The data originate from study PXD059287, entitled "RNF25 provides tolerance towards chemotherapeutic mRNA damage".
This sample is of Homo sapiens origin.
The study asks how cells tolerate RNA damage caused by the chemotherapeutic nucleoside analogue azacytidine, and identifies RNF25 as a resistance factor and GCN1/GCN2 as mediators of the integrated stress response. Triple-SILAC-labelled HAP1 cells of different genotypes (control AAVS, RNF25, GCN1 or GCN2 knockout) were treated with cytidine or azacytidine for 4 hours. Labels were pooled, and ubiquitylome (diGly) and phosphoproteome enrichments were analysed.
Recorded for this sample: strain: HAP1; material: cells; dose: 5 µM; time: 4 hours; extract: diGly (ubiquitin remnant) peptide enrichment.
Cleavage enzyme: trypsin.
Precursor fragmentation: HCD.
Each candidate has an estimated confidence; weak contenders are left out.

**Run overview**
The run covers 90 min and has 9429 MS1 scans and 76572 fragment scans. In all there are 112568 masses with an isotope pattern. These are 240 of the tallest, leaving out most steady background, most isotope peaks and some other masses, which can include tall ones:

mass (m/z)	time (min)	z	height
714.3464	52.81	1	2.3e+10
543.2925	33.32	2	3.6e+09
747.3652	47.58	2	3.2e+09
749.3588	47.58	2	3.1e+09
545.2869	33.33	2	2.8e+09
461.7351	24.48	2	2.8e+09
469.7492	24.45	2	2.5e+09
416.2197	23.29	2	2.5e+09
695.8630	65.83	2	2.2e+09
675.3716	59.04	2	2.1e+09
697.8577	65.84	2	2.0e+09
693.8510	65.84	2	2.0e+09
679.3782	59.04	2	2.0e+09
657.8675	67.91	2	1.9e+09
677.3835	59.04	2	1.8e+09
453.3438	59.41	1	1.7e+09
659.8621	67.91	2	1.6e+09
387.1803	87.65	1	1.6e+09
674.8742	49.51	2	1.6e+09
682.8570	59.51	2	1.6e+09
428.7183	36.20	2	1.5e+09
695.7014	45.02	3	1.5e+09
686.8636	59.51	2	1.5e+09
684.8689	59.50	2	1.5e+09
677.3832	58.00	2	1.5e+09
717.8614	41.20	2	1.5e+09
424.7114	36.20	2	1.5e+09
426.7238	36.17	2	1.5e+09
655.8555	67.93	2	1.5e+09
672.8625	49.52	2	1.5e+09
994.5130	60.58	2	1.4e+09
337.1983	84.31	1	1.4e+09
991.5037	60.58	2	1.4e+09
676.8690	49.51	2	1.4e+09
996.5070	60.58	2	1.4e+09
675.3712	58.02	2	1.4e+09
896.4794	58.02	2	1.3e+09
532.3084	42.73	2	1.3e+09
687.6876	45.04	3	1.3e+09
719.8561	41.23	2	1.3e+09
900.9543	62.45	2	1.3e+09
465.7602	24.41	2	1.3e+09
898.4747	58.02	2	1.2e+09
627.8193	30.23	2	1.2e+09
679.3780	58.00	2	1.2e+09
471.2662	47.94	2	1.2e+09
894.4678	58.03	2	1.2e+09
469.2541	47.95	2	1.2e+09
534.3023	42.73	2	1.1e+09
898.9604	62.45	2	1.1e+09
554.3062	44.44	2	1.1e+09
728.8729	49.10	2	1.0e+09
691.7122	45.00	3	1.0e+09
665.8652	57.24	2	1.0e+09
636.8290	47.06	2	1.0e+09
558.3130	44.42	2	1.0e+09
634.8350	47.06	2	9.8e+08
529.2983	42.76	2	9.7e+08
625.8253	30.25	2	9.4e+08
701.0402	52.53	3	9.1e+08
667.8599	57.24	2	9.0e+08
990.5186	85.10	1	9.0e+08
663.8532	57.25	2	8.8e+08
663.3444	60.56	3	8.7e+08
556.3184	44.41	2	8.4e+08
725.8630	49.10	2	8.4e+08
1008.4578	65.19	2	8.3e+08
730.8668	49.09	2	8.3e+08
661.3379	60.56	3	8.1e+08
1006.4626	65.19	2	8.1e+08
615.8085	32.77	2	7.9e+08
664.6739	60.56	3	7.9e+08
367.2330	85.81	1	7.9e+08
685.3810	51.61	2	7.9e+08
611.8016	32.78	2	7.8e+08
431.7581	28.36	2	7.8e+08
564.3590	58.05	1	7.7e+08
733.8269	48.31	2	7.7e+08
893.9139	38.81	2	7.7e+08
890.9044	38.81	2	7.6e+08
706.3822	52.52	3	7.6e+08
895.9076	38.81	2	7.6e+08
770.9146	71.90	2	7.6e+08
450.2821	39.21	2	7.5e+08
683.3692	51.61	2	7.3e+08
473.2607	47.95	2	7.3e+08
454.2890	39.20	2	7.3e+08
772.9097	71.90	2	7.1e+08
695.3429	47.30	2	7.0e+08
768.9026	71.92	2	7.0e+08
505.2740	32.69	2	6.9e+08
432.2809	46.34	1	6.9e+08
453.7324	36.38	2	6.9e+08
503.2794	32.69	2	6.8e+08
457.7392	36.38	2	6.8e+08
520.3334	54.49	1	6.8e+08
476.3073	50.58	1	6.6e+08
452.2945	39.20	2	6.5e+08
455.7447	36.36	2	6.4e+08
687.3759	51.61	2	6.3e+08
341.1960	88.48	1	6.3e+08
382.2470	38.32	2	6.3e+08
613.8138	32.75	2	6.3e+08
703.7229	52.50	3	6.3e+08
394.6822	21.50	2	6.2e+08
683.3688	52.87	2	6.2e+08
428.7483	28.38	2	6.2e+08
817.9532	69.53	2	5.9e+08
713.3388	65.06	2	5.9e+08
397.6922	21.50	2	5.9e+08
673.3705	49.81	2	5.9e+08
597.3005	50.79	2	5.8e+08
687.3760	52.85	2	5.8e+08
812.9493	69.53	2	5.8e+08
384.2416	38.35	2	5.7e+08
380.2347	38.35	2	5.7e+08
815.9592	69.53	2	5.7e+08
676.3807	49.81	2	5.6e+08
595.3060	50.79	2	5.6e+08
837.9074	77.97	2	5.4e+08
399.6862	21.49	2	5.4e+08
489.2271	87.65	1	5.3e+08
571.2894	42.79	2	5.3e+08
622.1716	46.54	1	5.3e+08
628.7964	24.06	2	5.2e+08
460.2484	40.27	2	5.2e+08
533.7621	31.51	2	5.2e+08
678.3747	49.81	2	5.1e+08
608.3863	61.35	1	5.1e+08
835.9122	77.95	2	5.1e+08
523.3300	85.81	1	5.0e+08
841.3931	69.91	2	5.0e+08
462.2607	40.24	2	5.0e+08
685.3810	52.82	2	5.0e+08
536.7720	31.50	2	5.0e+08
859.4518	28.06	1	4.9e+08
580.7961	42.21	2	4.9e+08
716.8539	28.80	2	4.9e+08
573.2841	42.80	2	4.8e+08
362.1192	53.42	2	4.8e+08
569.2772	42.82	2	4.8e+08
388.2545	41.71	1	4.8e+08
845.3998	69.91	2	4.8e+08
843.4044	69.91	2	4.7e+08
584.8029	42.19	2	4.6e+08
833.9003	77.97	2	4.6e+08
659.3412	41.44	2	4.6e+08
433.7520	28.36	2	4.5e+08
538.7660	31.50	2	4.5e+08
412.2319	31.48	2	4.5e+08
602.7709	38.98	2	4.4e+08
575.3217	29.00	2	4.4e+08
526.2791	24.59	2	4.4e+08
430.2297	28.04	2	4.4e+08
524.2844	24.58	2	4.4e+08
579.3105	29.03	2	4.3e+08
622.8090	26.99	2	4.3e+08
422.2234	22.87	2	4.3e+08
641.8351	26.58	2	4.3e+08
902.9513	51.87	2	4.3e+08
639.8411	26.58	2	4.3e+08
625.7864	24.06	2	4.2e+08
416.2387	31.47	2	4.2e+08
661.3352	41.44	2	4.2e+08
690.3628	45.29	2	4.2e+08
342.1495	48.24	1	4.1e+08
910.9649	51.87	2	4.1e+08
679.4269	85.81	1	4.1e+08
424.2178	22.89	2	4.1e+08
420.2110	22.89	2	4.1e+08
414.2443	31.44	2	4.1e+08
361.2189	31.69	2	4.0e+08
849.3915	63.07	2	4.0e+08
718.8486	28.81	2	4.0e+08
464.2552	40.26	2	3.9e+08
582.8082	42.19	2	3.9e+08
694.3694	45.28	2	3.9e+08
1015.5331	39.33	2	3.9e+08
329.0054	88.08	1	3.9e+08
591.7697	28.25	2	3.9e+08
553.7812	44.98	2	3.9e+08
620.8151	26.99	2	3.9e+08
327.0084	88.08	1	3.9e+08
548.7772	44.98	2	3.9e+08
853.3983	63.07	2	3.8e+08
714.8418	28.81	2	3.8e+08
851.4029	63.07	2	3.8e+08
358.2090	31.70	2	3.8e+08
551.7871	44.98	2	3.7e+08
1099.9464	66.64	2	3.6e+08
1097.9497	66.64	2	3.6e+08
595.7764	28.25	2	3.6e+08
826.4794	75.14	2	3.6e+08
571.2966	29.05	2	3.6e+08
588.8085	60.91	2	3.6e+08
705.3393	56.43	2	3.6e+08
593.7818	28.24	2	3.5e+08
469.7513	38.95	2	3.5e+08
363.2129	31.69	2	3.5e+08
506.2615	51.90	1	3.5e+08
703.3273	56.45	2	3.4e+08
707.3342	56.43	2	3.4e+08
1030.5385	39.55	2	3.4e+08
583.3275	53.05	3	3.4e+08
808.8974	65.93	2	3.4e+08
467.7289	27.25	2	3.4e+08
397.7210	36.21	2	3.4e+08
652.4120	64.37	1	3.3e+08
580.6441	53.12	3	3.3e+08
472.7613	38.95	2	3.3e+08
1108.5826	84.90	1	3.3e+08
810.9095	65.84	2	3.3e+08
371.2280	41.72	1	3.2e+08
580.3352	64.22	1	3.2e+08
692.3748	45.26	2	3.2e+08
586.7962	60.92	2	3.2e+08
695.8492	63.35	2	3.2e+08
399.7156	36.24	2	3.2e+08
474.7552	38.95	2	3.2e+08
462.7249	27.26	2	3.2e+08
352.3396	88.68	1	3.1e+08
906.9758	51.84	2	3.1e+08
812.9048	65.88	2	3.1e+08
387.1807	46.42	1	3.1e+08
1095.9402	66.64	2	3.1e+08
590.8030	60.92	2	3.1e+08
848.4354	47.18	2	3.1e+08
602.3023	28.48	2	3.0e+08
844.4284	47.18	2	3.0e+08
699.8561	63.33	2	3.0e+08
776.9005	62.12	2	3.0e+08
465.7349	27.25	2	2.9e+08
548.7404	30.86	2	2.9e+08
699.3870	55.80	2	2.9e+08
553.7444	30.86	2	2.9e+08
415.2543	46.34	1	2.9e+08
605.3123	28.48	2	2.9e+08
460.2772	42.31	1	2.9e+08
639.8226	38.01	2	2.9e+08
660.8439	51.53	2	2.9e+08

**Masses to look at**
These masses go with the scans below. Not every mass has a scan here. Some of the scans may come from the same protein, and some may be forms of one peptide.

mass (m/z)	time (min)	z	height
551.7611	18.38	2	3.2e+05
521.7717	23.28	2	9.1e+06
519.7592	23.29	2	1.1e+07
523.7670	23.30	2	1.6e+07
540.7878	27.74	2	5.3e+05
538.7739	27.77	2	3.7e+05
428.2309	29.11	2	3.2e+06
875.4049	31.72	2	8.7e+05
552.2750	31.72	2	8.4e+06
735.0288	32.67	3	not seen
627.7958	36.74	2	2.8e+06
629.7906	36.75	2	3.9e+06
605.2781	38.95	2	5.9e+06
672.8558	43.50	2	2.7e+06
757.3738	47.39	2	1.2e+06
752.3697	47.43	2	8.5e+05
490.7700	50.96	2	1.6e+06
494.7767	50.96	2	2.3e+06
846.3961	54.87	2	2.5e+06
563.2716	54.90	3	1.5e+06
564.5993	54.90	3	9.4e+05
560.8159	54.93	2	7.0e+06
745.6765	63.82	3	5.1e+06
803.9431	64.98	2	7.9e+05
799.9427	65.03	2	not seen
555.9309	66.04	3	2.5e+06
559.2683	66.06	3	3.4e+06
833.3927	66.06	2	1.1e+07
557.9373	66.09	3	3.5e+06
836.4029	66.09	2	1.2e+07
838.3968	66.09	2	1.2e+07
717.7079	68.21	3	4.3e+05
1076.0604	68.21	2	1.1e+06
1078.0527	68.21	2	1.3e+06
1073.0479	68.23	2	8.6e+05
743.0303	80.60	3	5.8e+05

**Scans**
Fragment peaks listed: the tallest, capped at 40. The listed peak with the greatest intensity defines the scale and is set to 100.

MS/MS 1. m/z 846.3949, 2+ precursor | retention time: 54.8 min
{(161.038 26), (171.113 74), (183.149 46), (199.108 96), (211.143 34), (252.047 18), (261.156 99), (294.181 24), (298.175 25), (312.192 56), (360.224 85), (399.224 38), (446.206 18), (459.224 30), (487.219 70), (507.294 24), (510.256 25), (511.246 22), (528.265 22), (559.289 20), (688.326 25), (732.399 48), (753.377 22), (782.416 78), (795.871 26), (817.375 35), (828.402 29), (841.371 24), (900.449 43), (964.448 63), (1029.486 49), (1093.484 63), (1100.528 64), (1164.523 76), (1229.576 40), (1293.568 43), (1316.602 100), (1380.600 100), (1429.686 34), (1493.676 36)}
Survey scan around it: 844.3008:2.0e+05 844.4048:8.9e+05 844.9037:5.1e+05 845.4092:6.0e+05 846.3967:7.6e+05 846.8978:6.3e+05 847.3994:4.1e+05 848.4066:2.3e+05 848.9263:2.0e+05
Interpretation: TPLSEAEFEEIM[Oxidation]NR[Label:13C(6)15N(4)] (0.99)
Protein: Cleavage and polyadenylation specificity factor subunit 6 (CPSF6, Q16630)
Fragment matches: 1316.602 y11-CH4SO; 1380.600 y11; 199.108 b2; 1164.523 y9; 171.113 a2; 1100.528 y9-CH4SO; 1093.484 y8; 964.448 y7; 312.192 b3; 1029.486 y8-CH4SO; 183.149 PL-CO internal; 1293.568 y10; 900.449 y7-CH4SO; 399.224 b4; 1493.676 y12; 817.375 y6; 211.143 PL internal; 1429.686 y12-CH4SO; 795.871 y13++; 298.175 PLS internal; 688.326 y5; 510.256 b5-H2O; 294.181 b3-H2O; 753.377 y6-CH4SO; 528.265 b5; 559.289 y4; 446.206 y3

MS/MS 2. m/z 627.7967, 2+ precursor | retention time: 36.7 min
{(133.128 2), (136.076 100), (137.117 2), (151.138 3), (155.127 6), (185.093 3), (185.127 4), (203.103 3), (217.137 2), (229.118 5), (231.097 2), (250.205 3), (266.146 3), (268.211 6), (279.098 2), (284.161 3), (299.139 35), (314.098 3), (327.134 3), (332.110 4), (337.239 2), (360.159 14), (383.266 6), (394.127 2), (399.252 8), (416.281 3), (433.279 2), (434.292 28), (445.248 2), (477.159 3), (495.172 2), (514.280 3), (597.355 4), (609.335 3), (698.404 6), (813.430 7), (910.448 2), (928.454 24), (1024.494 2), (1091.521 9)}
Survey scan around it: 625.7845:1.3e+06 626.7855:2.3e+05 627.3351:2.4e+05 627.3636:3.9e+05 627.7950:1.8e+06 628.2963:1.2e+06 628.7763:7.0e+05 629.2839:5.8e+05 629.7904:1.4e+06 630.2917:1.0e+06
Interpretation: YYDDTYPSVK[Label:2H(4)] (0.99)
Protein: Coatomer subunit zeta-1 (COPZ1, P61923)
Fragment matches: 136.076 imm Y; 299.139 a2; 434.292 y4; 928.454 y8; 1091.521 y9; 813.430 y7; 698.404 y6; 597.355 y5; 332.110 DDT internal; 151.138 y1; 284.161 PSV internal; 250.205 y2; 327.134 b2; 185.093 PS internal; 314.098 DDT-H2O internal; 416.281 y4-H2O; 495.172 YDDT internal; 133.128 y1-H2O; 279.098 YD internal; 910.448 y8-H2O; 394.127 YDD internal; 337.239 y3

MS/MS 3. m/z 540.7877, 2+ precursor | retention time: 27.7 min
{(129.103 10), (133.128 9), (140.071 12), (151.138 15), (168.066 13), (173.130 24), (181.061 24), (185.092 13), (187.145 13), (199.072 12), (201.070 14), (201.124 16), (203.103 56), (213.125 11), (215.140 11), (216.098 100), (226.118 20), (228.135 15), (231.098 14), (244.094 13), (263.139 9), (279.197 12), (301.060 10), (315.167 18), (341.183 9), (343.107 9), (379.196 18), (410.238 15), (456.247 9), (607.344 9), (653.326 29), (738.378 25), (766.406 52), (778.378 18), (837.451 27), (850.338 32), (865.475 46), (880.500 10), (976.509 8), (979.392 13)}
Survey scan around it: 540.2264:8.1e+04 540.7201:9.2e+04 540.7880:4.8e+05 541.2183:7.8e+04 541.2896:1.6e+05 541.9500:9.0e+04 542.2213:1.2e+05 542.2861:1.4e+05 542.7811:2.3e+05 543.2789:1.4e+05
Interpretation: SQVINEMQK[Label:2H(4)] (0.99)
Protein: Autophagy protein 5 (ATG5, Q9H1Y0)
Fragment matches: 216.098 b2; 766.406 y6; 865.475 y7; 653.326 y5; 315.167 b3; 151.138 y1; 410.238 y3; 199.072 b2-NH3; 279.197 y2; 456.247 VINE internal; 133.128 y1-H2O; 976.509 y8-NH3

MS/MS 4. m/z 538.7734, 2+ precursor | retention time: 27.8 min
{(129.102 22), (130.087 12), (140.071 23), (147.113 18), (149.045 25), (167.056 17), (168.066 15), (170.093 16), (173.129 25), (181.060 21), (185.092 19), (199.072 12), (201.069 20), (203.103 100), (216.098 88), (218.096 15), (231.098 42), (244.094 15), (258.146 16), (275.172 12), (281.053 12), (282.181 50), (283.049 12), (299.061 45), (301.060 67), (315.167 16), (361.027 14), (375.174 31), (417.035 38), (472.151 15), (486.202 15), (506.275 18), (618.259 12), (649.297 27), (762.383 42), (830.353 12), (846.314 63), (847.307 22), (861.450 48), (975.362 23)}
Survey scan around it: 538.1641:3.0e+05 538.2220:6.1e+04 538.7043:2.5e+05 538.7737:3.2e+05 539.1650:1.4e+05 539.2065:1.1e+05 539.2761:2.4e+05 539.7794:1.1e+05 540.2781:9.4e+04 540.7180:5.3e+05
Against scan 3, this peptide measures about 4.03 Da lighter. The peaks in common include scan 3's b2 and b3. Shifted by that mass: that scan's y1 to 147.113, y2 to 275.172, y5 to 649.297, y6 to 762.383, y7 to 861.450.
Interpretation: SQVINEMQK (0.99)
Protein: Autophagy protein 5 (ATG5, Q9H1Y0)
Fragment matches: 216.098 b2; 861.450 y7; 762.383 y6; 649.297 y5; 129.102 y1-H2O; 147.113 y1; 315.167 b3; 258.146 y2-NH3; 130.087 y1-NH3; 199.072 b2-NH3; 275.172 y2

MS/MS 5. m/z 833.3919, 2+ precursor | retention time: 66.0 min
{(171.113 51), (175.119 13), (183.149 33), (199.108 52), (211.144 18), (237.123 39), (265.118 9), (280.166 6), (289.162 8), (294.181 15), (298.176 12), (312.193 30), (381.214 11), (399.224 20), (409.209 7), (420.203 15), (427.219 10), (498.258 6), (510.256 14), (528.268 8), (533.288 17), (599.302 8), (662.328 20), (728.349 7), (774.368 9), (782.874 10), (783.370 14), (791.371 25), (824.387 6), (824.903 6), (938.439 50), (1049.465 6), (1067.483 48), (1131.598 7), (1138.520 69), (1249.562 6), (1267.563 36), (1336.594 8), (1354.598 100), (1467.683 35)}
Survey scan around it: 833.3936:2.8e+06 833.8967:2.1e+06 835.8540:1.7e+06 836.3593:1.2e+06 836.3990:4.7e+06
Relative to scan 1, this peptide measures about 26.01 Da lighter. Recurring here: scan 1's b2, b3, b4 and b5. Shifted by that mass: scan 1's y3 to 420.203, y4 to 533.288, y5 to 662.328, y6 to 791.371, y7 to 938.439.
Interpretation: TPLSEAEFEEIMNR (0.99)
Protein: Cleavage and polyadenylation specificity factor subunit 6 (CPSF6, Q16630)
Fragment matches: 1354.598 y11; 1138.520 y9; 199.108 b2; 171.113 a2; 938.439 y7; 1067.483 y8; 1267.563 y10; 1467.683 y12; 183.149 PL-CO internal; 312.193 b3; 791.371 y6; 399.224 b4; 662.328 y5; 211.144 PL internal; 533.288 y4; 420.203 y3; 294.181 b3-H2O; 510.256 b5-H2O; 783.370 y13++ isotope; 175.119 y1; 298.176 PLS internal; 381.214 b4-H2O; 427.219 PLSE internal; 782.874 y13++; 1336.594 y11-H2O; 528.268 b5; 289.162 y2; 599.302 b6; 728.349 b7; 280.166 PLS-H2O internal; 824.387 p-H2O++; 498.258 PLSEA internal; 1249.562 y10-H2O; 1049.465 y8-H2O

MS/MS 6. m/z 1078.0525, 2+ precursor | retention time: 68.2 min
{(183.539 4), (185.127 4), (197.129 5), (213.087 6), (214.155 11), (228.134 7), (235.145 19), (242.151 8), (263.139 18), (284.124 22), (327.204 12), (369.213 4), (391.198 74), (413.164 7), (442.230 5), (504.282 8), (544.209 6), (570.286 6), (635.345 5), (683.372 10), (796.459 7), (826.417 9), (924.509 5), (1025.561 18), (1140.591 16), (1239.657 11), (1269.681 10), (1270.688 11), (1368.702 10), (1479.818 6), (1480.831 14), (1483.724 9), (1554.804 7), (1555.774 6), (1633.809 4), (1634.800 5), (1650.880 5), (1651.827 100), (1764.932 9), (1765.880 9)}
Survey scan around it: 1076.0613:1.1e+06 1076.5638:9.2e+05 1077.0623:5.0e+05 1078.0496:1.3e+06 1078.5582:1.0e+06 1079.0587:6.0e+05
Interpretation: YVQLPADEVDTQLLQDAAR[Label:13C(6)15N(4)] (0.99)
Protein: U6 snRNA-associated Sm-like protein LSm2 (LSM2, Q9Y333)
Fragment matches: 1651.827 y15; 391.198 b3; 284.124 PAD internal; 235.145 a2; 263.139 b2; 1025.561 y9; 1140.591 y10; 327.204 y3; 214.155 QL-CO internal; 1239.657 y11; 683.372 y6; 1368.702 y12; 826.417 y15++; 1483.724 y13; 242.151 QL internal; 504.282 b4; 228.134 VQ internal; 796.459 y7; 570.286 y5; 1634.800 y15-NH3; 442.230 y4; 924.509 y8; 185.127 y1; 1633.809 y15-H2O

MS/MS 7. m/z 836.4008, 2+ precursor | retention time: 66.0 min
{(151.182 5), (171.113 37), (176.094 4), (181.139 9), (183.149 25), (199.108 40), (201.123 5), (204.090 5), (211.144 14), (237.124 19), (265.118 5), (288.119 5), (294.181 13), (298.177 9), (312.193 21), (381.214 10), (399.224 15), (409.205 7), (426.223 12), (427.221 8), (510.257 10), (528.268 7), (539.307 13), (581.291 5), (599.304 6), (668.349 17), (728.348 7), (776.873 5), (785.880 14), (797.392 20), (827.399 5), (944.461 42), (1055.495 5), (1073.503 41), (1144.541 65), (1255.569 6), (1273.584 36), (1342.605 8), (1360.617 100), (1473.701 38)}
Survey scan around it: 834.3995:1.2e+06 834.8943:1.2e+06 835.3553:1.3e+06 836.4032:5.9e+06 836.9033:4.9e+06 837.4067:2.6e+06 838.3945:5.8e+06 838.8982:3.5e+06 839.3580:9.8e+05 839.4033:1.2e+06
Compared with scan 5, this peptide measures about 6.02 Da heavier. The peaks in common include that scan's b2, b3, b4, b5, b6 and b7. Moved by the same mass: that scan's y1 to 181.139, y3 to 426.223, y4 to 539.307, y5 to 668.349, y6 to 797.392.
Interpretation: TPLSEAEFEEIMNR[Label:13C(6)] (0.99)
Protein: Cleavage and polyadenylation specificity factor subunit 6 (CPSF6, Q16630)
Fragment matches: 1360.617 y11; 1144.541 y9; 944.461 y7; 1073.503 y8; 199.108 b2; 1473.701 y12; 171.113 a2; 1273.584 y10; 183.149 PL-CO internal; 312.193 b3; 797.392 y6; 668.349 y5; 399.224 b4; 785.880 y13++; 211.144 PL internal; 539.307 y4; 294.181 b3-H2O; 426.223 y3; 510.257 b5-H2O; 381.214 b4-H2O; 298.177 PLS internal; 181.139 y1; 427.221 PLSE internal; 1342.605 y11-H2O; 528.268 b5; 728.348 b7; 1255.569 y10-H2O; 599.304 b6; 776.873 y13-H2O++; 201.123 LS internal; 827.399 p-H2O++; 1055.495 y8-H2O; 581.291 b6-H2O; 288.119 SEA internal

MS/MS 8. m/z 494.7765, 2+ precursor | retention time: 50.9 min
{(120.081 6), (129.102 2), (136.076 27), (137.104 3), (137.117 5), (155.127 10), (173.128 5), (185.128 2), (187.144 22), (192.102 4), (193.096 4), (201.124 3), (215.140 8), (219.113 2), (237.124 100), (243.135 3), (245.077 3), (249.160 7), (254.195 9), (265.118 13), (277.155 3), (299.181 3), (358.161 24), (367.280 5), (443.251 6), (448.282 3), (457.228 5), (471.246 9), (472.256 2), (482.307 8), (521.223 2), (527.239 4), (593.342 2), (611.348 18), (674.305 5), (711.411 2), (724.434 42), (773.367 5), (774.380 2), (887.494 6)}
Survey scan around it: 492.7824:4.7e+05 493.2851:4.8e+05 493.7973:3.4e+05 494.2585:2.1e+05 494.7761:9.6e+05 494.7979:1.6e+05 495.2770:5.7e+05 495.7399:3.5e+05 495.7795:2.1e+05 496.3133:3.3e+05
Interpretation: TYIEDLVK[Label:13C(6)15N(2)] (0.99)
Protein: Leucine-rich repeat-containing protein 49 (LRRC49, Q8IUZ0)
Fragment matches: 237.124 a2; 724.434 y6; 136.076 imm Y; 358.161 IED internal; 611.348 y5; 265.118 b2; 155.127 y1; 471.246 IEDL internal; 254.195 y2; 482.307 y4; 215.140 IE-CO internal; 249.160 YI-CO internal; 887.494 y7; 367.280 y3; 457.228 EDLV internal; 137.117 y1-H2O; 243.135 IE internal; 277.155 YI internal; 245.077 ED internal; 521.223 YIED internal; 593.342 y5-H2O

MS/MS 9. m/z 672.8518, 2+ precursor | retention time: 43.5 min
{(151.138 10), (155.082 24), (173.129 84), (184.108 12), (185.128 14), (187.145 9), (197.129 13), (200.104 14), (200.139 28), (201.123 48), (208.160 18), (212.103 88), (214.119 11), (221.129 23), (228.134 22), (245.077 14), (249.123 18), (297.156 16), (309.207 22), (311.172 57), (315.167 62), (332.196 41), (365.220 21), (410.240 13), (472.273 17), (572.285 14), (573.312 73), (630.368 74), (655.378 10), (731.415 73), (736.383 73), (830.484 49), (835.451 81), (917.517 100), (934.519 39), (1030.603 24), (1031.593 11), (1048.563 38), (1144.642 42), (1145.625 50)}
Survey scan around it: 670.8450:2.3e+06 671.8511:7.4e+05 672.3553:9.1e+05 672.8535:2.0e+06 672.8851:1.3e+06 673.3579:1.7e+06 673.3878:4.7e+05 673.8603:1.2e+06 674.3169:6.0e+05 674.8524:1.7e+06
Interpretation: GAAPNVVYTYTGK[Label:2H(4)] (0.90)
Protein: Cleavage and polyadenylation specificity factor subunit 6 (CPSF6, Q16630)
Fragment matches: 835.451 y7; 736.383 y6; 311.172 PNV internal; 1145.625 y10; 934.519 y8; 1048.563 y9; 309.207 y3; 208.160 y2; 472.273 y4; 297.156 b4; 200.104 b3; 410.240 PNVV internal; 151.138 y1

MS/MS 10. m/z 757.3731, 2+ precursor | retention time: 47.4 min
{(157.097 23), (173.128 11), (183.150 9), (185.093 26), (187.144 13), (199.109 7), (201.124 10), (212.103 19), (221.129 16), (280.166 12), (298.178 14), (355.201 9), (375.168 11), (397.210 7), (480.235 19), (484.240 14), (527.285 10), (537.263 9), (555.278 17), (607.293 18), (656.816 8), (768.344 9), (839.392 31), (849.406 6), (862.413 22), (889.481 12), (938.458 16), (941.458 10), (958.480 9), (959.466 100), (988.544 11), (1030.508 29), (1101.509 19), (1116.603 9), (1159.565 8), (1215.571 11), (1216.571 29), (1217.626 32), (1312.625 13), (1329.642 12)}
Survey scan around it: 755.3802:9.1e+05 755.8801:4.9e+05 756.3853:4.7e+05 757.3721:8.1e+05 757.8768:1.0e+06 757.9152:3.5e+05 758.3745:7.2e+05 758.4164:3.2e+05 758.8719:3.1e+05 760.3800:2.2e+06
Interpretation: SPLGEAPPGTPPC[+125.0477]R[+10.0083] (0.90)
Protein: Zinc finger protein 428 (ZNF428, Q96B54)
Fragment matches: 959.466 y8; 1030.508 y9; 1216.571 y11; 185.093 b2; 157.097 a2; 862.413 y7; 480.235 y8++; 607.293 y4; 555.278 b6; 484.240 b5; 298.178 b3; 1312.625 y12-NH3; 1329.642 y12; 280.166 b3-H2O; 527.285 a6; 941.458 y8-H2O; 537.263 b6-H2O; 355.201 b4; 1159.565 y10; 656.816 y12-NH3++; 397.210 PLGE internal; 199.109 TP internal

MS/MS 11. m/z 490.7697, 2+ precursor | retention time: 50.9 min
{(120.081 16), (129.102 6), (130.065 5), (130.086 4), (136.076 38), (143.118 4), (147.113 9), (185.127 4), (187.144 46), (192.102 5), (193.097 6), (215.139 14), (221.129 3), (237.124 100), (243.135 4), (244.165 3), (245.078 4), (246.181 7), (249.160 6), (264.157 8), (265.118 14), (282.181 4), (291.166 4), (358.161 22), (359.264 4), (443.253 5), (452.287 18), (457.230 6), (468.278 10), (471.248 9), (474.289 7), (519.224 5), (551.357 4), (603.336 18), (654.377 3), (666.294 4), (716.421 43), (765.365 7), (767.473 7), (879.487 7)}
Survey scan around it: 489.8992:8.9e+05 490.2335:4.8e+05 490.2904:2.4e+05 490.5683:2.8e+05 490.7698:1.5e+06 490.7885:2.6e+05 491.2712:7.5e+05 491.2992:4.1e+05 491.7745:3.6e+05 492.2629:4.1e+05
Relative to scan 8, this peptide measures about 8.01 Da lighter. Recurring here: scan 8's b2. Moved by the same mass: that scan's y1 to 147.113, y2 to 246.181, y3 to 359.264, y4 to 474.289, y5 to 603.336.
Interpretation: TYIEDLVK (0.99)
Protein: Leucine-rich repeat-containing protein 49 (LRRC49, Q8IUZ0)
Fragment matches: 237.124 a2; 716.421 y6; 136.076 imm Y; 358.161 IED internal; 603.336 y5; 215.139 IE-CO internal; 265.118 b2; 471.248 IEDL internal; 147.113 y1; 246.181 y2; 474.289 y4; 879.487 y7; 129.102 y1-H2O; 457.230 EDLV internal; 359.264 y3; 130.086 y1-NH3; 243.135 IE internal; 245.078 ED internal

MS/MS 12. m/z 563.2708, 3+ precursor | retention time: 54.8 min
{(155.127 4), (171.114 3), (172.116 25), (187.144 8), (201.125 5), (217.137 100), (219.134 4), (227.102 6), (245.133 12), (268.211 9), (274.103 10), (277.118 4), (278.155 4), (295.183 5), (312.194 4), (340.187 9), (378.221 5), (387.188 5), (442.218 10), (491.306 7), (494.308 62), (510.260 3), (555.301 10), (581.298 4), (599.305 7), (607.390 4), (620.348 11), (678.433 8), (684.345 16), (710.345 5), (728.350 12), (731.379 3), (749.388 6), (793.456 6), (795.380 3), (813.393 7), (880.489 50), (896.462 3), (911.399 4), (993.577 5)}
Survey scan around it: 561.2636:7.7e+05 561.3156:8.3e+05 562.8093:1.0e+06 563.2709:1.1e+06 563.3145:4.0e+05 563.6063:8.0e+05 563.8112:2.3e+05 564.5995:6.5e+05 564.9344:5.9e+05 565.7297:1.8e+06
Compared with scan 7, the neutral mass is about 16.00 Da heavier. Shared peaks include scan 7's b3, b6 and b7. Moved by the same mass: scan 7's y3 to 442.218, y4 to 555.301, y5 to 684.345, y6 to 813.393.
Interpretation: TPLSEAEFEEIM[Oxidation]NR[Label:13C(6)] (0.99)
Protein: Cleavage and polyadenylation specificity factor subunit 6 (CPSF6, Q16630)
Fragment matches: 684.345 y5; 728.350 b7; 620.348 y5-CH4SO; 555.301 y4; 442.218 y3; 491.306 y4-CH4SO; 599.305 b6; 813.393 y6; 749.388 y6-CH4SO; 295.183 y2; 710.345 b7-H2O; 378.221 y3-CH4SO; 581.298 b6-H2O; 278.155 y4++; 312.194 b3; 171.114 a2; 510.260 b5-H2O; 896.462 y7-CH4SO; 795.380 y6-H2O

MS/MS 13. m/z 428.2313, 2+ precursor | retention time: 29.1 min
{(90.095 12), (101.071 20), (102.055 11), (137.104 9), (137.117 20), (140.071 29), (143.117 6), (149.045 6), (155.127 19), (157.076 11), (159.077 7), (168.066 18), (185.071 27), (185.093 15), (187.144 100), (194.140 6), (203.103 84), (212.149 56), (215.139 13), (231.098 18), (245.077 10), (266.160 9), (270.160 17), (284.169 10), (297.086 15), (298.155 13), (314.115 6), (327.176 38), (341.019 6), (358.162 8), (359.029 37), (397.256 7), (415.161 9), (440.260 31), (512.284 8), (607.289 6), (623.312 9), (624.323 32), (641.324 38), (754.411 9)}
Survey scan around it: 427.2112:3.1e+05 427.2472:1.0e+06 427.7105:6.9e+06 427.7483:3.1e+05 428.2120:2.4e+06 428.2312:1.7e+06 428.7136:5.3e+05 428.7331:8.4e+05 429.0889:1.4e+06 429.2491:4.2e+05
Interpretation: TLEDHLK (0.95)
Protein: Isoform 3 of Dystonin (DST, Q03001-3)
Fragment matches: 187.144 a2; 641.324 y5; 215.139 b2; 102.055 imm E; 754.411 y6; 623.312 y5-H2O; 358.162 LED internal; 512.284 y4; 397.256 y3

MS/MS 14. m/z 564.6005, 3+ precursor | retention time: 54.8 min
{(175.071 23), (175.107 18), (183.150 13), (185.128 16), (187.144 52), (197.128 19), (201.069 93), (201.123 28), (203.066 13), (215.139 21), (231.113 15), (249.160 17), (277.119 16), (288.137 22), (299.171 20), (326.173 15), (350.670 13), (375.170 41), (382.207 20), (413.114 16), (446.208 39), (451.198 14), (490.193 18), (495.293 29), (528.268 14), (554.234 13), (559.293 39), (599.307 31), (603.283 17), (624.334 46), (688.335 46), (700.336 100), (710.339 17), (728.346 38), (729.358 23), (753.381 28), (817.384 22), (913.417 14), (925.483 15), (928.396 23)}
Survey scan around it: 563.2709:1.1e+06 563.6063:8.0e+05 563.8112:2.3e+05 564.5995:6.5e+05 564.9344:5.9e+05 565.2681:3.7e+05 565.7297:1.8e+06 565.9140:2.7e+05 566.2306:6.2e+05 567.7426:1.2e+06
Same neutral mass as scan 1, at another charge and at about the same time. Shared peaks include scan 1's b5, y3, y4, y5 and y6.
Interpretation: TPLSEAEFEEIM[Oxidation]NR[Label:13C(6)15N(4)] (0.99)
Protein: Cleavage and polyadenylation specificity factor subunit 6 (CPSF6, Q16630)
Fragment matches: 688.335 y5; 624.334 y5-CH4SO; 375.170 IM[Oxidation]N internal; 446.208 y3; 559.293 y4; 728.346 b7; 599.307 b6; 495.293 y4-CH4SO; 753.381 y6-CH4SO; 817.384 y6; 382.207 y3-CH4SO; 299.171 y2; 710.339 b7-H2O; 185.128 y1; 528.268 b5

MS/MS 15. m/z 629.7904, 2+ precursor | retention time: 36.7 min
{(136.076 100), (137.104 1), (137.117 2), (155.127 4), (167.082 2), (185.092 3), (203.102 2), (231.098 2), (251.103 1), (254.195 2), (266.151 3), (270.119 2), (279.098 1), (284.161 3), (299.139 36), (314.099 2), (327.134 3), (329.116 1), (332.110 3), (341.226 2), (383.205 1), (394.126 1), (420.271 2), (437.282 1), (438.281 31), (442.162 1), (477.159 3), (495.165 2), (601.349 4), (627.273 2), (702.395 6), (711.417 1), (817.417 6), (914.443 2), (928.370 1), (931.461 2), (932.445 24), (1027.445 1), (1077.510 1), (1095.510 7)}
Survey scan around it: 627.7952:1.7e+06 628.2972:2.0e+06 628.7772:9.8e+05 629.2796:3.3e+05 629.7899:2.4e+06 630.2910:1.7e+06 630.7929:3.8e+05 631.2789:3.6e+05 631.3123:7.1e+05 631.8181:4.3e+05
Compared with scan 2, the neutral mass is about 3.99 Da heavier. Recurring here: scan 2's b2. Shifted by that mass: scan 2's y1 to 155.127, y2 to 254.195, y3 to 341.226, y4 to 438.281, y5 to 601.349.
Interpretation: YYDDTYPSVK[Label:13C(6)15N(2)] (0.99)
Protein: Coatomer subunit zeta-1 (COPZ1, P61923)
Fragment matches: 136.076 imm Y; 299.139 a2; 438.281 y4; 932.445 y8; 1095.510 y9; 817.417 y7; 702.395 y6; 601.349 y5; 155.127 y1; 332.110 DDT internal; 327.134 b2; 284.161 PSV internal; 266.151 PSV-H2O internal; 185.092 PS internal; 314.099 DDT-H2O internal; 254.195 y2; 420.271 y4-H2O; 914.443 y8-H2O; 167.082 PS-H2O internal; 341.226 y3; 137.117 y1-H2O; 279.098 YD internal; 442.162 b3; 1077.510 y9-H2O; 394.126 YDD internal; 251.103 YD-CO internal

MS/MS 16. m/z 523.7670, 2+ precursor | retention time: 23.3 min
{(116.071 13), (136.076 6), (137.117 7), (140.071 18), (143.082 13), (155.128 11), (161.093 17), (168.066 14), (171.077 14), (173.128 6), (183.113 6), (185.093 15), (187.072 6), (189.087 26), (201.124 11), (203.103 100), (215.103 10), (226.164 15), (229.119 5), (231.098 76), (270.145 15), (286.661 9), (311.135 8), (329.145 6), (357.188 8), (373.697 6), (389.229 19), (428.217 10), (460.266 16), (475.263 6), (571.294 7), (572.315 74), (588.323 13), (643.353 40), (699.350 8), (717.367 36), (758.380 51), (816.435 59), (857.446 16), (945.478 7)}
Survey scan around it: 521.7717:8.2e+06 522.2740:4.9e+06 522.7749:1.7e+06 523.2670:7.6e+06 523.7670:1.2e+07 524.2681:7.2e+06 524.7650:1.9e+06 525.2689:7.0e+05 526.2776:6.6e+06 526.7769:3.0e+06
Interpretation: TEVEQAYAK[Label:13C(6)15N(2)] (0.99)
Protein: Cdc42-interacting protein 4 (TRIP10, Q15642)
Fragment matches: 203.103 a2; 231.098 b2; 816.435 y7; 717.367 y6; 389.229 y3; 460.266 y4; 226.164 y2; 588.323 y5; 155.128 y1; 201.124 EV-CO internal; 428.217 VEQA internal; 311.135 EQA-H2O internal; 699.350 y6-H2O; 571.294 y5-NH3; 137.117 y1-H2O; 945.478 y8; 136.076 imm Y; 329.145 EQA internal; 229.119 EV internal

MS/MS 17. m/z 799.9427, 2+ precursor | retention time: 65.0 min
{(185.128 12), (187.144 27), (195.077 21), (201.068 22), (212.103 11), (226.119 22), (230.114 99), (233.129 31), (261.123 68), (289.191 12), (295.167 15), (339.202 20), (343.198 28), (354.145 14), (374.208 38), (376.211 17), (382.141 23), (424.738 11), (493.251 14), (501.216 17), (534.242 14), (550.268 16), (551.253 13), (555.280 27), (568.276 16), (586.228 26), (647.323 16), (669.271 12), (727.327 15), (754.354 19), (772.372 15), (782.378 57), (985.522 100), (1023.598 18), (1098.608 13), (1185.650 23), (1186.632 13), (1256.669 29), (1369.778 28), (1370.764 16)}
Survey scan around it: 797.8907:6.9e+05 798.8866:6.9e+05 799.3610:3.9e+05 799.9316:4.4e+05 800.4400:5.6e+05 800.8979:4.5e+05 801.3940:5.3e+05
Interpretation: TQLASLPQIIEEEK (0.90)
Protein: DNA replication ATP-dependent helicase/nuclease DNA2 (DNA2, P51530)
Fragment matches: 985.522 y8; 230.114 b2; 1256.669 y11; 343.198 b3; 1185.650 y10; 339.202 LPQ internal; 647.323 y5; 534.242 y4; 1098.608 y9; 212.103 b2-H2O

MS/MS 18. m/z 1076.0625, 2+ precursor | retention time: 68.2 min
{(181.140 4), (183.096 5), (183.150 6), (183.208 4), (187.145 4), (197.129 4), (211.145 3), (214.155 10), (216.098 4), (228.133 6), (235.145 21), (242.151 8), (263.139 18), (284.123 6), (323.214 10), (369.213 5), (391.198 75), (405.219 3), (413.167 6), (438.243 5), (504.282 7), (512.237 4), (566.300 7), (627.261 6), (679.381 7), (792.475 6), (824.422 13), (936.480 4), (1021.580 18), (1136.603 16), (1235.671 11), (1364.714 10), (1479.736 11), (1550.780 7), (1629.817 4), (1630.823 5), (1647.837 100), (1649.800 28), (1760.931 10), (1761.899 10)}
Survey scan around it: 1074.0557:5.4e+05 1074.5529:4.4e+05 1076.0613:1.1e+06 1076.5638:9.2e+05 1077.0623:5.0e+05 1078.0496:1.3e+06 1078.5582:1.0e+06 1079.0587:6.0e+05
Relative to scan 6, this peptide measures about 3.98 Da lighter. Shared peaks include that scan's b2, b3 and b4. Shifted by that mass: that scan's y4 to 438.243, y5 to 566.300, y6 to 679.381, y7 to 792.475, y9 to 1021.580.
Interpretation: YVQLPADEVDTQLLQDAAR[Label:13C(6)] (0.99)
Protein: U6 snRNA-associated Sm-like protein LSm2 (LSM2, Q9Y333)
Fragment matches: 1647.837 y15; 391.198 b3; 235.145 a2; 263.139 b2; 1021.580 y9; 1136.603 y10; 824.422 y15++; 1479.736 y13; 1235.671 y11; 214.155 QL-CO internal; 1760.931 y16; 1364.714 y12; 323.214 y3; 242.151 QL internal; 504.282 b4; 1550.780 y14; 566.300 y5; 679.381 y6; 792.475 y7; 284.123 PAD internal; 413.167 PADE internal; 627.261 PADEVD internal; 228.133 VQ internal; 183.150 LP-CO internal; 1630.823 y15-NH3; 438.243 y4; 512.237 PADEV internal; 181.140 y1; 1629.817 y15-H2O; 936.480 y17-NH3++; 211.145 LP internal

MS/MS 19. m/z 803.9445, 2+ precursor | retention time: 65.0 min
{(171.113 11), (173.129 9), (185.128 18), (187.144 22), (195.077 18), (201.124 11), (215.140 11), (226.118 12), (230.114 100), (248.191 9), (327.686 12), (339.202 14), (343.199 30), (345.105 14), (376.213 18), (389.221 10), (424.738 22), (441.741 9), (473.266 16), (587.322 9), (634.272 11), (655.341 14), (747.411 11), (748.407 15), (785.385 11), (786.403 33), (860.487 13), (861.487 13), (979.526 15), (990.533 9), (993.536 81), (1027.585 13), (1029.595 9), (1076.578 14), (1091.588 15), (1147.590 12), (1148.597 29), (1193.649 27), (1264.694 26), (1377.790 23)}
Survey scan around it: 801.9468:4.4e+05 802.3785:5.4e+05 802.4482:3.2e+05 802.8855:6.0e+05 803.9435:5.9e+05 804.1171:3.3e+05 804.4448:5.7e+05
Against scan 17, this peptide measures about 8.00 Da heavier. The peaks in common include that scan's b2 and b3. Shifted by that mass: scan 17's y5 to 655.341, y8 to 993.536, y10 to 1193.649, y11 to 1264.694.
Interpretation: TQLASLPQIIEEEK[Label:13C(6)15N(2)] (0.80)
Protein: DNA replication ATP-dependent helicase/nuclease DNA2 (DNA2, P51530), if the peptide is right
Fragment matches: 230.114 b2; 993.536 y8; 343.199 b3; 1193.649 y10; 1264.694 y11; 1377.790 y12; 655.341 y5; 339.202 LPQ internal

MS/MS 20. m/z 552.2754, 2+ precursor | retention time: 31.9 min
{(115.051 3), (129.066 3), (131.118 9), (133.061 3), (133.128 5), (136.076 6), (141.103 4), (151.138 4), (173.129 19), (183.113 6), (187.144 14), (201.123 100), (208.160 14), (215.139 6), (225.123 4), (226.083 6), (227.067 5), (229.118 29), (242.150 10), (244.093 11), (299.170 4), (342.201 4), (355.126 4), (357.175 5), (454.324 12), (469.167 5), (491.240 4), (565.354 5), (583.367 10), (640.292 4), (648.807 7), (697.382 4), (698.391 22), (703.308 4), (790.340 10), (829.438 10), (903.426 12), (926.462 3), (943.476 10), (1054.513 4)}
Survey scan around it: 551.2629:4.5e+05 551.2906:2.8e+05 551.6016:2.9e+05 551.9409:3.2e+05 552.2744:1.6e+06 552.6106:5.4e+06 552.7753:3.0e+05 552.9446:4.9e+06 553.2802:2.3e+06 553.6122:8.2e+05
Interpretation: TVLSTGMDNR[Label:13C(6)15N(4)] (0.70)
Protein: DNA replication ATP-dependent helicase/nuclease DNA2 (DNA2, P51530), if the peptide is right
Fragment matches: 201.123 b2; 173.129 a2; 903.426 y8; 790.340 y7; 183.113 b2-H2O; 299.170 y2; 703.308 y6

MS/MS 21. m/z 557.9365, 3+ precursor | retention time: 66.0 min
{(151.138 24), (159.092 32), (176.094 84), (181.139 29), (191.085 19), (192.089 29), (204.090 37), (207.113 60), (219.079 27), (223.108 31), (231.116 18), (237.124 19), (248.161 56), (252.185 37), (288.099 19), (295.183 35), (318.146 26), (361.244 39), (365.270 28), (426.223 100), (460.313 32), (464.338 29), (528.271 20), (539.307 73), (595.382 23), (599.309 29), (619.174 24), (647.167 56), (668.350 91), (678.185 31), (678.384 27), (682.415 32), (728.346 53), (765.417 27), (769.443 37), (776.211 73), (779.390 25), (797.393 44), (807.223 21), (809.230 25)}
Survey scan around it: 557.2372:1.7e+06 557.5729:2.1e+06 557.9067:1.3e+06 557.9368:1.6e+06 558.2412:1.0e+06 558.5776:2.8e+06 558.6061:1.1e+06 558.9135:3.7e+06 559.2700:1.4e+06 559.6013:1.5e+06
Same neutral mass as scan 7, in a different charge state and at about the same time. Shared peaks include that scan's b5, b6, b7, y1, y3, y4, y5 and y6.
Interpretation: TPLSEAEFEEIMNR[Label:13C(6)] (0.99)
Protein: Cleavage and polyadenylation specificity factor subunit 6 (CPSF6, Q16630)
Fragment matches: 426.223 y3; 668.350 y5; 539.307 y4; 728.346 b7; 797.393 y6; 295.183 y2; 181.139 y1; 599.309 b6; 779.390 y6-H2O; 528.271 b5

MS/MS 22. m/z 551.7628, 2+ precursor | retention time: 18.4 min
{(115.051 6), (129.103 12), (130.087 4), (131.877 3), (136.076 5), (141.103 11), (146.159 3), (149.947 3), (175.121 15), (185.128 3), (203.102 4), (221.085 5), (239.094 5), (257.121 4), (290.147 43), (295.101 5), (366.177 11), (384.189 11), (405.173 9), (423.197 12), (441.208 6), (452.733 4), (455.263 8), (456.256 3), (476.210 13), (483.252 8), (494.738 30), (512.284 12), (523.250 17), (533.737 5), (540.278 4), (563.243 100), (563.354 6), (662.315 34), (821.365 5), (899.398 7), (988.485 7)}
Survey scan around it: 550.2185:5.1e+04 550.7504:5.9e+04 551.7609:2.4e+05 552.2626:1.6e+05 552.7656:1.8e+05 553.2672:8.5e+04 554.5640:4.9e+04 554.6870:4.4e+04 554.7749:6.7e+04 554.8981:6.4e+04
Interpretation: [Gln->pyro-Glu]-QSK[GG]VSADDR (0.98)
Protein: Cleavage and polyadenylation specificity factor subunit 6 (CPSF6, Q16630)
Fragment matches: 563.243 y5; 290.147 y2; 662.315 y6; 523.250 b4-NH3; 175.121 y1; 476.210 y4; 423.197 b3-H2O; 512.284 a4; 405.173 y3; 441.208 b3; 540.278 b4; 452.733 y7++

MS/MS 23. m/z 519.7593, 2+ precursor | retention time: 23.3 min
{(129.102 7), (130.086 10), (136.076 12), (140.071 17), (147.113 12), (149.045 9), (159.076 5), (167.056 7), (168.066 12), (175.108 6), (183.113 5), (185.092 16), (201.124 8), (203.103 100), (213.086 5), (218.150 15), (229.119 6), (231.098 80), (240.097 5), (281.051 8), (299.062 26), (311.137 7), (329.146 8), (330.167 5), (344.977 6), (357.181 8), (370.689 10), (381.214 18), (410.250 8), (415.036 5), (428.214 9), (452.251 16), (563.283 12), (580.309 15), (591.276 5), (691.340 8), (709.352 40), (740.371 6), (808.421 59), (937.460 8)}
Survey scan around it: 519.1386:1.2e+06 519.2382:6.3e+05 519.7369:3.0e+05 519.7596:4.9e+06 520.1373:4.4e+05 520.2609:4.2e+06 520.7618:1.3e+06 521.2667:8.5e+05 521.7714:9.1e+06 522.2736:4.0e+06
Compared with scan 16, this peptide measures about 8.02 Da lighter. Shared peaks include that scan's b2. Moved by the same mass: scan 16's y1 to 147.113, y2 to 218.150, y3 to 381.214, y4 to 452.251, y5 to 580.309.
Interpretation: TEVEQAYAK (0.99)
Protein: Cdc42-interacting protein 4 (TRIP10, Q15642)
Fragment matches: 203.103 a2; 231.098 b2; 808.421 y7; 709.352 y6; 381.214 y3; 452.251 y4; 580.309 y5; 218.150 y2; 136.076 imm Y; 147.113 y1; 563.283 y5-NH3; 130.086 y1-NH3; 428.214 VEQA internal; 691.340 y6-H2O; 201.124 y2-NH3; 937.460 y8; 329.146 EQA internal; 129.102 y1-H2O; 311.137 EQA-H2O internal; 229.119 EV internal; 213.086 b2-H2O; 330.167 b3

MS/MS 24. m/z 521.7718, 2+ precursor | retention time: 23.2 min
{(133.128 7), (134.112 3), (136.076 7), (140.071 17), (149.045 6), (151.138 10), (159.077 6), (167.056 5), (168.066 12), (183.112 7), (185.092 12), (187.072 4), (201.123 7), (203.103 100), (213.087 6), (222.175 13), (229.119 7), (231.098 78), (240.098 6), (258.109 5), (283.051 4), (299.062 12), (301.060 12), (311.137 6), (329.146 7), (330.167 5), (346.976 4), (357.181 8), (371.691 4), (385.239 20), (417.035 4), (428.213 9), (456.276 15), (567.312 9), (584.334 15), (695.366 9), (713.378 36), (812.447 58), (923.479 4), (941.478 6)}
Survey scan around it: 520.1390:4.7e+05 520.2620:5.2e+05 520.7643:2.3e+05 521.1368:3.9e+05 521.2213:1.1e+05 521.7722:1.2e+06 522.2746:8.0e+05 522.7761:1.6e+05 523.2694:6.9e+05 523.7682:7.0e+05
Compared with scan 23, the neutral mass is about 4.02 Da heavier. Recurring here: that scan's b2 and b3. Moved by the same mass: that scan's y1 to 151.138, y2 to 222.175, y3 to 385.239, y4 to 456.276, y5 to 584.334.
Interpretation: TEVEQAYAK[Label:2H(4)] (0.99)
Protein: Cdc42-interacting protein 4 (TRIP10, Q15642)
Fragment matches: 203.103 a2; 231.098 b2; 812.447 y7; 713.378 y6; 385.239 y3; 584.334 y5; 456.276 y4; 222.175 y2; 151.138 y1; 695.366 y6-H2O; 428.213 VEQA internal; 567.312 y5-NH3; 229.119 EV internal; 329.146 EQA internal; 136.076 imm Y; 201.123 EV-CO internal; 133.128 y1-H2O; 311.137 EQA-H2O internal; 213.087 b2-H2O; 240.098 EQ-H2O internal; 258.109 EQ internal; 330.167 b3; 923.479 y8-H2O; 134.112 y1-NH3

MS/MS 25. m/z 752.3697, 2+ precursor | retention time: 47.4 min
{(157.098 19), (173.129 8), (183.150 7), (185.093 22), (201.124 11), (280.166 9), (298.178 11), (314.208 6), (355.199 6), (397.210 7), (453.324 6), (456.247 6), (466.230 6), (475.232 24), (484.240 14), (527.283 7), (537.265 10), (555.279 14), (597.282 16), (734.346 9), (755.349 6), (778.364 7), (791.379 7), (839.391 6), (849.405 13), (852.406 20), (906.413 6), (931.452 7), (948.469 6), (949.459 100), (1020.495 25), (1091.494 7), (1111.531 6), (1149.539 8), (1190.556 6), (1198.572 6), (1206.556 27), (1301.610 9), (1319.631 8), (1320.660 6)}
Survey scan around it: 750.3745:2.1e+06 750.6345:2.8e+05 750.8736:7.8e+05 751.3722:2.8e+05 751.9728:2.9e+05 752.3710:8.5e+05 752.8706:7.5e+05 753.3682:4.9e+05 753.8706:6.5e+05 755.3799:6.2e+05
Compared with scan 10, the neutral mass is about 10.01 Da lighter. Shared peaks include scan 10's b2, b3, b4, b5 and b6. Shifted by that mass, divided by the ion's charge: scan 10's y4 to 597.282, y7 to 852.406, y8 to 949.459, y8++ to 475.232, y9 to 1020.495.
Interpretation: SPLGEAPPGTPPC[+125.0477]R (0.90)
Protein: Zinc finger protein 428 (ZNF428, Q96B54)
Fragment matches: 949.459 y8; 1206.556 y11; 1020.495 y9; 475.232 y8++; 185.093 b2; 852.406 y7; 157.098 a2; 597.282 y4; 484.240 b5; 555.279 b6; 298.178 b3; 537.265 b6-H2O; 280.166 b3-H2O; 1149.539 y10; 527.283 a6; 397.210 PLGE internal; 931.452 y8-H2O; 456.247 a5; 466.230 b5-H2O; 355.199 b4; 755.349 y6

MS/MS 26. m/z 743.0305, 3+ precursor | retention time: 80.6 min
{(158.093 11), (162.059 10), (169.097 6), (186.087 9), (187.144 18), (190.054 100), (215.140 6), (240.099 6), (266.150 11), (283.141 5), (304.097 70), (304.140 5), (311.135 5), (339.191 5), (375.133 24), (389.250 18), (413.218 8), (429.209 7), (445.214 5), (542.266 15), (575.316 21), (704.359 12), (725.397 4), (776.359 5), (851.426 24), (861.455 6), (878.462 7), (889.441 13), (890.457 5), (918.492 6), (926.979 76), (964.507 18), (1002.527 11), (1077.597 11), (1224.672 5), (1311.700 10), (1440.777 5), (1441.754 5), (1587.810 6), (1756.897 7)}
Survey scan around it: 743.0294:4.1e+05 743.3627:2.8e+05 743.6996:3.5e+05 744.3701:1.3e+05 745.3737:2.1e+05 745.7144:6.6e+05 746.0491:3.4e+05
Interpretation: [Acetyl]-M[Oxidation]NAPPAFESFLLFEGEK[GG]K (0.98)
Protein: DNA-directed RNA polymerase II subunit RPB11-a (POLR2J, P52435)
Fragment matches: 190.054 b1; 926.979 y15++; 304.097 b2; 851.426 y6; 375.133 b3; 575.316 y4; 389.250 y2; 964.507 y7; 542.266 PPAFE internal; 704.359 y5; 158.093 NA-CO internal; 1077.597 y8; 266.150 APP internal; 1311.700 y10; 162.059 a1; 186.087 NA internal; 413.218 PPAF internal; 429.209 GEK[GG] internal; 240.099 b2-CH4SO; 169.097 AP internal; 1587.810 y12; 283.141 NAP internal; 311.135 b3-CH4SO; 1224.672 y9

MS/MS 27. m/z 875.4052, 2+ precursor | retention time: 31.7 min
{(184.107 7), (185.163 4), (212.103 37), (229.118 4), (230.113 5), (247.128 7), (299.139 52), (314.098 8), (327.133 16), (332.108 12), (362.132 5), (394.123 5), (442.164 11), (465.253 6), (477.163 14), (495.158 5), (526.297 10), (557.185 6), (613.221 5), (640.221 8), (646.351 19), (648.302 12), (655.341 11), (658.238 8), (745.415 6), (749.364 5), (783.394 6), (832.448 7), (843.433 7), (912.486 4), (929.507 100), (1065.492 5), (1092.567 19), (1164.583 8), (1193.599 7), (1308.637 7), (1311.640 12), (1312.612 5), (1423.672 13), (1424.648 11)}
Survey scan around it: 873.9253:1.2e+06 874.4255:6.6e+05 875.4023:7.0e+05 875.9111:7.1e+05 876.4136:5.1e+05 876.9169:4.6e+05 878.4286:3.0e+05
Against scan 15, the neutral mass is about 491.23 Da heavier. Shared peaks include scan 15's b2 and b3. Shifted by that mass: scan 15's y1 to 646.351 (y4 here), y2 to 745.415 (y5 here), y3 to 832.448 (y6 here), y4 to 929.507 (y7 here), y5 to 1092.567 (y8 here).
Interpretation: YYDDTYPSVK[GG]EQK (0.85); alternatively YYDDTYPSVKEQK[GG] (0.15)
Too few site-determining ions to place the modification firmly.
Protein: Coatomer subunit zeta-1 (COPZ1, P61923)
Fragment matches for the leading candidate: 929.507 y7; 299.139 a2; 1092.567 y8; 646.351 y4; 327.133 b2; 1423.672 y11; 332.108 DDT internal; 655.341 PSVK[GG]E internal; 442.164 b3; 526.297 PSVK[GG] internal; 658.238 b5; 640.221 b5-H2O; 314.098 DDT-H2O internal; 832.448 y6; 1308.637 y10; 1193.599 y9; 557.185 b4; 745.415 y5; 783.394 PSVK[GG]EQ internal; 465.253 y7++; 394.123 YDD internal; 912.486 y7-NH3

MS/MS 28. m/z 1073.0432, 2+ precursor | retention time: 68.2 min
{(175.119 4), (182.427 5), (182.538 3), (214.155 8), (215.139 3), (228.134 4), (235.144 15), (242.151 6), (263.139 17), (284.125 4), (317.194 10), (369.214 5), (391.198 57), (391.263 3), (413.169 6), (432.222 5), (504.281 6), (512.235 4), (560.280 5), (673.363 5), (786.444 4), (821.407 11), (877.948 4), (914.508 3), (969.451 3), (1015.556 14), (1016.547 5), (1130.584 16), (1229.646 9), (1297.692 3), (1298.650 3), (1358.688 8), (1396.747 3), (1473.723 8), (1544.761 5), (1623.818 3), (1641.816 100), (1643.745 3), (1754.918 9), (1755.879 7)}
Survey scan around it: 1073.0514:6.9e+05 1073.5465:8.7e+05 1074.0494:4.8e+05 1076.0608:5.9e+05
Relative to scan 18, the neutral mass is about 6.04 Da lighter. Shared peaks include that scan's b2, b3 and b4. Moved by the same mass: scan 18's y7 to 786.444, y9 to 1015.556, y10 to 1130.584, y11 to 1229.646, y12 to 1358.688.
Interpretation: YVQLPADEVDTQLLQDAAR (0.99)
Protein: U6 snRNA-associated Sm-like protein LSm2 (LSM2, Q9Y333)
Fragment matches: 1641.816 y15; 391.198 b3; 263.139 b2; 1130.584 y10; 235.144 a2; 1015.556 y9; 821.407 y15++; 317.194 y3; 1229.646 y11; 1358.688 y12; 214.155 QL-CO internal; 1473.723 y13; 413.169 PADE internal; 242.151 QL internal; 504.281 b4; 1544.761 y14; 673.363 y6; 432.222 y4; 560.280 y5; 228.134 VQ internal; 786.444 y7; 284.125 PAD internal; 175.119 y1; 512.235 PADEV internal; 877.948 y16++; 914.508 y8; 1623.818 y15-H2O

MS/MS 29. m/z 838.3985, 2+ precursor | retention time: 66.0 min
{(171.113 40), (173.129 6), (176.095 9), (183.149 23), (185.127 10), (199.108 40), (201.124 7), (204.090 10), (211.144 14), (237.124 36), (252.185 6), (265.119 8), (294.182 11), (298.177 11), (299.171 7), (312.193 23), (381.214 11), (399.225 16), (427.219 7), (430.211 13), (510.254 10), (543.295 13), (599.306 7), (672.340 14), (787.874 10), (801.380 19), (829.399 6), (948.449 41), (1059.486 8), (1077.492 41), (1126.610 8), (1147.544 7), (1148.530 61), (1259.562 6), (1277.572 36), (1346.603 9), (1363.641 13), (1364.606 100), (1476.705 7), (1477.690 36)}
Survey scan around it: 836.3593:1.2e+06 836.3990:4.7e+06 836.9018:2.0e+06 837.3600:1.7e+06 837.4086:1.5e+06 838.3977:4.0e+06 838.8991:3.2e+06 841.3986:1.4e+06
Compared with scan 5, the neutral mass is about 10.01 Da heavier. Shared peaks include that scan's b2, b3, b4 and b6. Shifted by that mass: that scan's y1 to 185.127, y2 to 299.171, y3 to 430.211, y4 to 543.295, y5 to 672.340.
Interpretation: TPLSEAEFEEIMNR[Label:13C(6)15N(4)] (0.99)
Protein: Cleavage and polyadenylation specificity factor subunit 6 (CPSF6, Q16630)
Fragment matches: 1364.606 y11; 1148.530 y9; 1077.492 y8; 948.449 y7; 199.108 b2; 171.113 a2; 1277.572 y10; 1477.690 y12; 312.193 b3; 183.149 PL-CO internal; 801.380 y6; 399.225 b4; 211.144 PL internal; 672.340 y5; 543.295 y4; 430.211 y3; 298.177 PLS internal; 294.182 b3-H2O; 381.214 b4-H2O; 787.874 y13++; 185.127 y1; 510.254 b5-H2O; 1346.603 y11-H2O; 1059.486 y8-H2O; 599.306 b6; 299.171 y2; 427.219 PLSE internal; 201.124 LS internal; 173.129 LS-CO internal; 1259.562 y10-H2O; 829.399 p-H2O++

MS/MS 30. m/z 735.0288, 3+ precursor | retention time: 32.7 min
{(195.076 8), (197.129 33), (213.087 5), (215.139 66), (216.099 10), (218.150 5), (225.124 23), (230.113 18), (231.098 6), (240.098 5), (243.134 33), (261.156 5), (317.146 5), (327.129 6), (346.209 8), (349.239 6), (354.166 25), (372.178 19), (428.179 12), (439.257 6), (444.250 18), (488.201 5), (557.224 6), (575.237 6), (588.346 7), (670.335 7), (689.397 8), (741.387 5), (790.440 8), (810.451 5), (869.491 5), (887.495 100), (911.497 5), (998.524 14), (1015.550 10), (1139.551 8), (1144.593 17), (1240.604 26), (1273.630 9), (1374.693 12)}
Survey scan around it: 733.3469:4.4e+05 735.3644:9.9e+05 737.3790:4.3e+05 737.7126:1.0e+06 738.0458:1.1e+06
Interpretation: ELEIESQTEEQPTTK[GG]QAK (0.99)
Protein: U3 small nucleolar RNA-associated protein 6 homolog (UTP6, Q9NYH9)
Fragment matches: 887.495 y7; 215.139 a2; 243.134 b2; 354.166 b3-H2O; 225.124 b2-H2O; 372.178 b3; 230.113 QT internal; 444.250 y7++; 1144.593 y9; 998.524 y8-NH3; 1374.693 y11; 1015.550 y8; 216.099 SQ internal; 1273.630 y10; 790.440 y6; 689.397 y5; 346.209 y3; 588.346 y4; 231.098 TE internal; 741.387 PTTK[GG]QA internal; 218.150 y2; 488.201 QTEE internal; 869.491 y7-H2O; 213.087 TE-H2O internal; 317.146 SQT internal

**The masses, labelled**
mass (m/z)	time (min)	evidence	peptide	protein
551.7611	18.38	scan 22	[Gln->pyro-Glu]-QSK[GG]VSADDR	CPSF6
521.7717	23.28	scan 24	TEVEQAYAK[Label:2H(4)]	TRIP10
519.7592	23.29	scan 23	TEVEQAYAK	TRIP10
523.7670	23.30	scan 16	TEVEQAYAK[Label:13C(6)15N(2)]	TRIP10
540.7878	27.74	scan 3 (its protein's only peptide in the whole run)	SQVINEMQK[Label:2H(4)]	ATG5 (rests on one peptide)
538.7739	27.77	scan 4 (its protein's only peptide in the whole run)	SQVINEMQK	ATG5 (rests on one peptide)
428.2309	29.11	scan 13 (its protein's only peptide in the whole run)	TLEDHLK	DST (rests on one peptide)
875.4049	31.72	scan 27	YYDDTYPSVK[GG]EQK (site uncertain)	COPZ1
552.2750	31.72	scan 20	TVLSTGMDNR[Label:13C(6)15N(4)] (uncertain)	DNA2, if the peptide is right
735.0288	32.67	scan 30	ELEIESQTEEQPTTK[GG]QAK	UTP6
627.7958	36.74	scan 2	YYDDTYPSVK[Label:2H(4)]	COPZ1
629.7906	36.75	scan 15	YYDDTYPSVK[Label:13C(6)15N(2)]	COPZ1
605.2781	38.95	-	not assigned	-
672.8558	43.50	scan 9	GAAPNVVYTYTGK[Label:2H(4)]	CPSF6
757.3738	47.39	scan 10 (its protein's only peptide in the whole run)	SPLGEAPPGTPPC[+125.0477]R[+10.0083]	ZNF428 (rests on one peptide)
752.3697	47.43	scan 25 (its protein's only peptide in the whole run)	SPLGEAPPGTPPC[+125.0477]R	ZNF428 (rests on one peptide)
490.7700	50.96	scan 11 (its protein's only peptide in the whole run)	TYIEDLVK	LRRC49 (rests on one peptide)
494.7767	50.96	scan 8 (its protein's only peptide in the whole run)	TYIEDLVK[Label:13C(6)15N(2)]	LRRC49 (rests on one peptide)
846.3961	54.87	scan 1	TPLSEAEFEEIM[Oxidation]NR[Label:13C(6)15N(4)]	CPSF6
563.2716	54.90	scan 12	TPLSEAEFEEIM[Oxidation]NR[Label:13C(6)]	CPSF6
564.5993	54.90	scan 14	TPLSEAEFEEIM[Oxidation]NR[Label:13C(6)15N(4)]	CPSF6
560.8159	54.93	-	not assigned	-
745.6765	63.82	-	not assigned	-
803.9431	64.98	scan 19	TQLASLPQIIEEEK[Label:13C(6)15N(2)] (uncertain)	DNA2, if the peptide is right
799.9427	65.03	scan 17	TQLASLPQIIEEEK	DNA2
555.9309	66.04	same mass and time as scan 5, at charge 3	TPLSEAEFEEIMNR	CPSF6
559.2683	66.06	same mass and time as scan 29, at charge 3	TPLSEAEFEEIMNR[Label:13C(6)15N(4)]	CPSF6
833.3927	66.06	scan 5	TPLSEAEFEEIMNR	CPSF6
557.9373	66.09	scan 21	TPLSEAEFEEIMNR[Label:13C(6)]	CPSF6
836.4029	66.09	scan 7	TPLSEAEFEEIMNR[Label:13C(6)]	CPSF6
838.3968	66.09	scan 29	TPLSEAEFEEIMNR[Label:13C(6)15N(4)]	CPSF6
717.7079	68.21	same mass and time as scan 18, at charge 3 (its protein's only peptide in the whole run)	YVQLPADEVDTQLLQDAAR[Label:13C(6)]	LSM2 (rests on one peptide)
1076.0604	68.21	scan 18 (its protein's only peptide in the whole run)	YVQLPADEVDTQLLQDAAR[Label:13C(6)]	LSM2 (rests on one peptide)
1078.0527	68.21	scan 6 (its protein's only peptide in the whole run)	YVQLPADEVDTQLLQDAAR[Label:13C(6)15N(4)]	LSM2 (rests on one peptide)
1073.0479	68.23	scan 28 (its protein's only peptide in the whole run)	YVQLPADEVDTQLLQDAAR	LSM2 (rests on one peptide)
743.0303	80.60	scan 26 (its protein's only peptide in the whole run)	[Acetyl]-M[Oxidation]NAPPAFESFLLFEGEK[GG]K	POLR2J (rests on one peptide)

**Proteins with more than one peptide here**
- Scans 1, 5, 7, 9, 12, 14, 21, 22 and 29: 3 peptides of Cleavage and polyadenylation specificity factor subunit 6 (CPSF6, Q16630). These scans cover residues 67-79, 407-420 and 457-465 of its 551 residues.
- Scans 2, 15 and 27: 2 peptides of Coatomer subunit zeta-1 (COPZ1, P61923). These scans cover residues 30-42 of its 177 residues.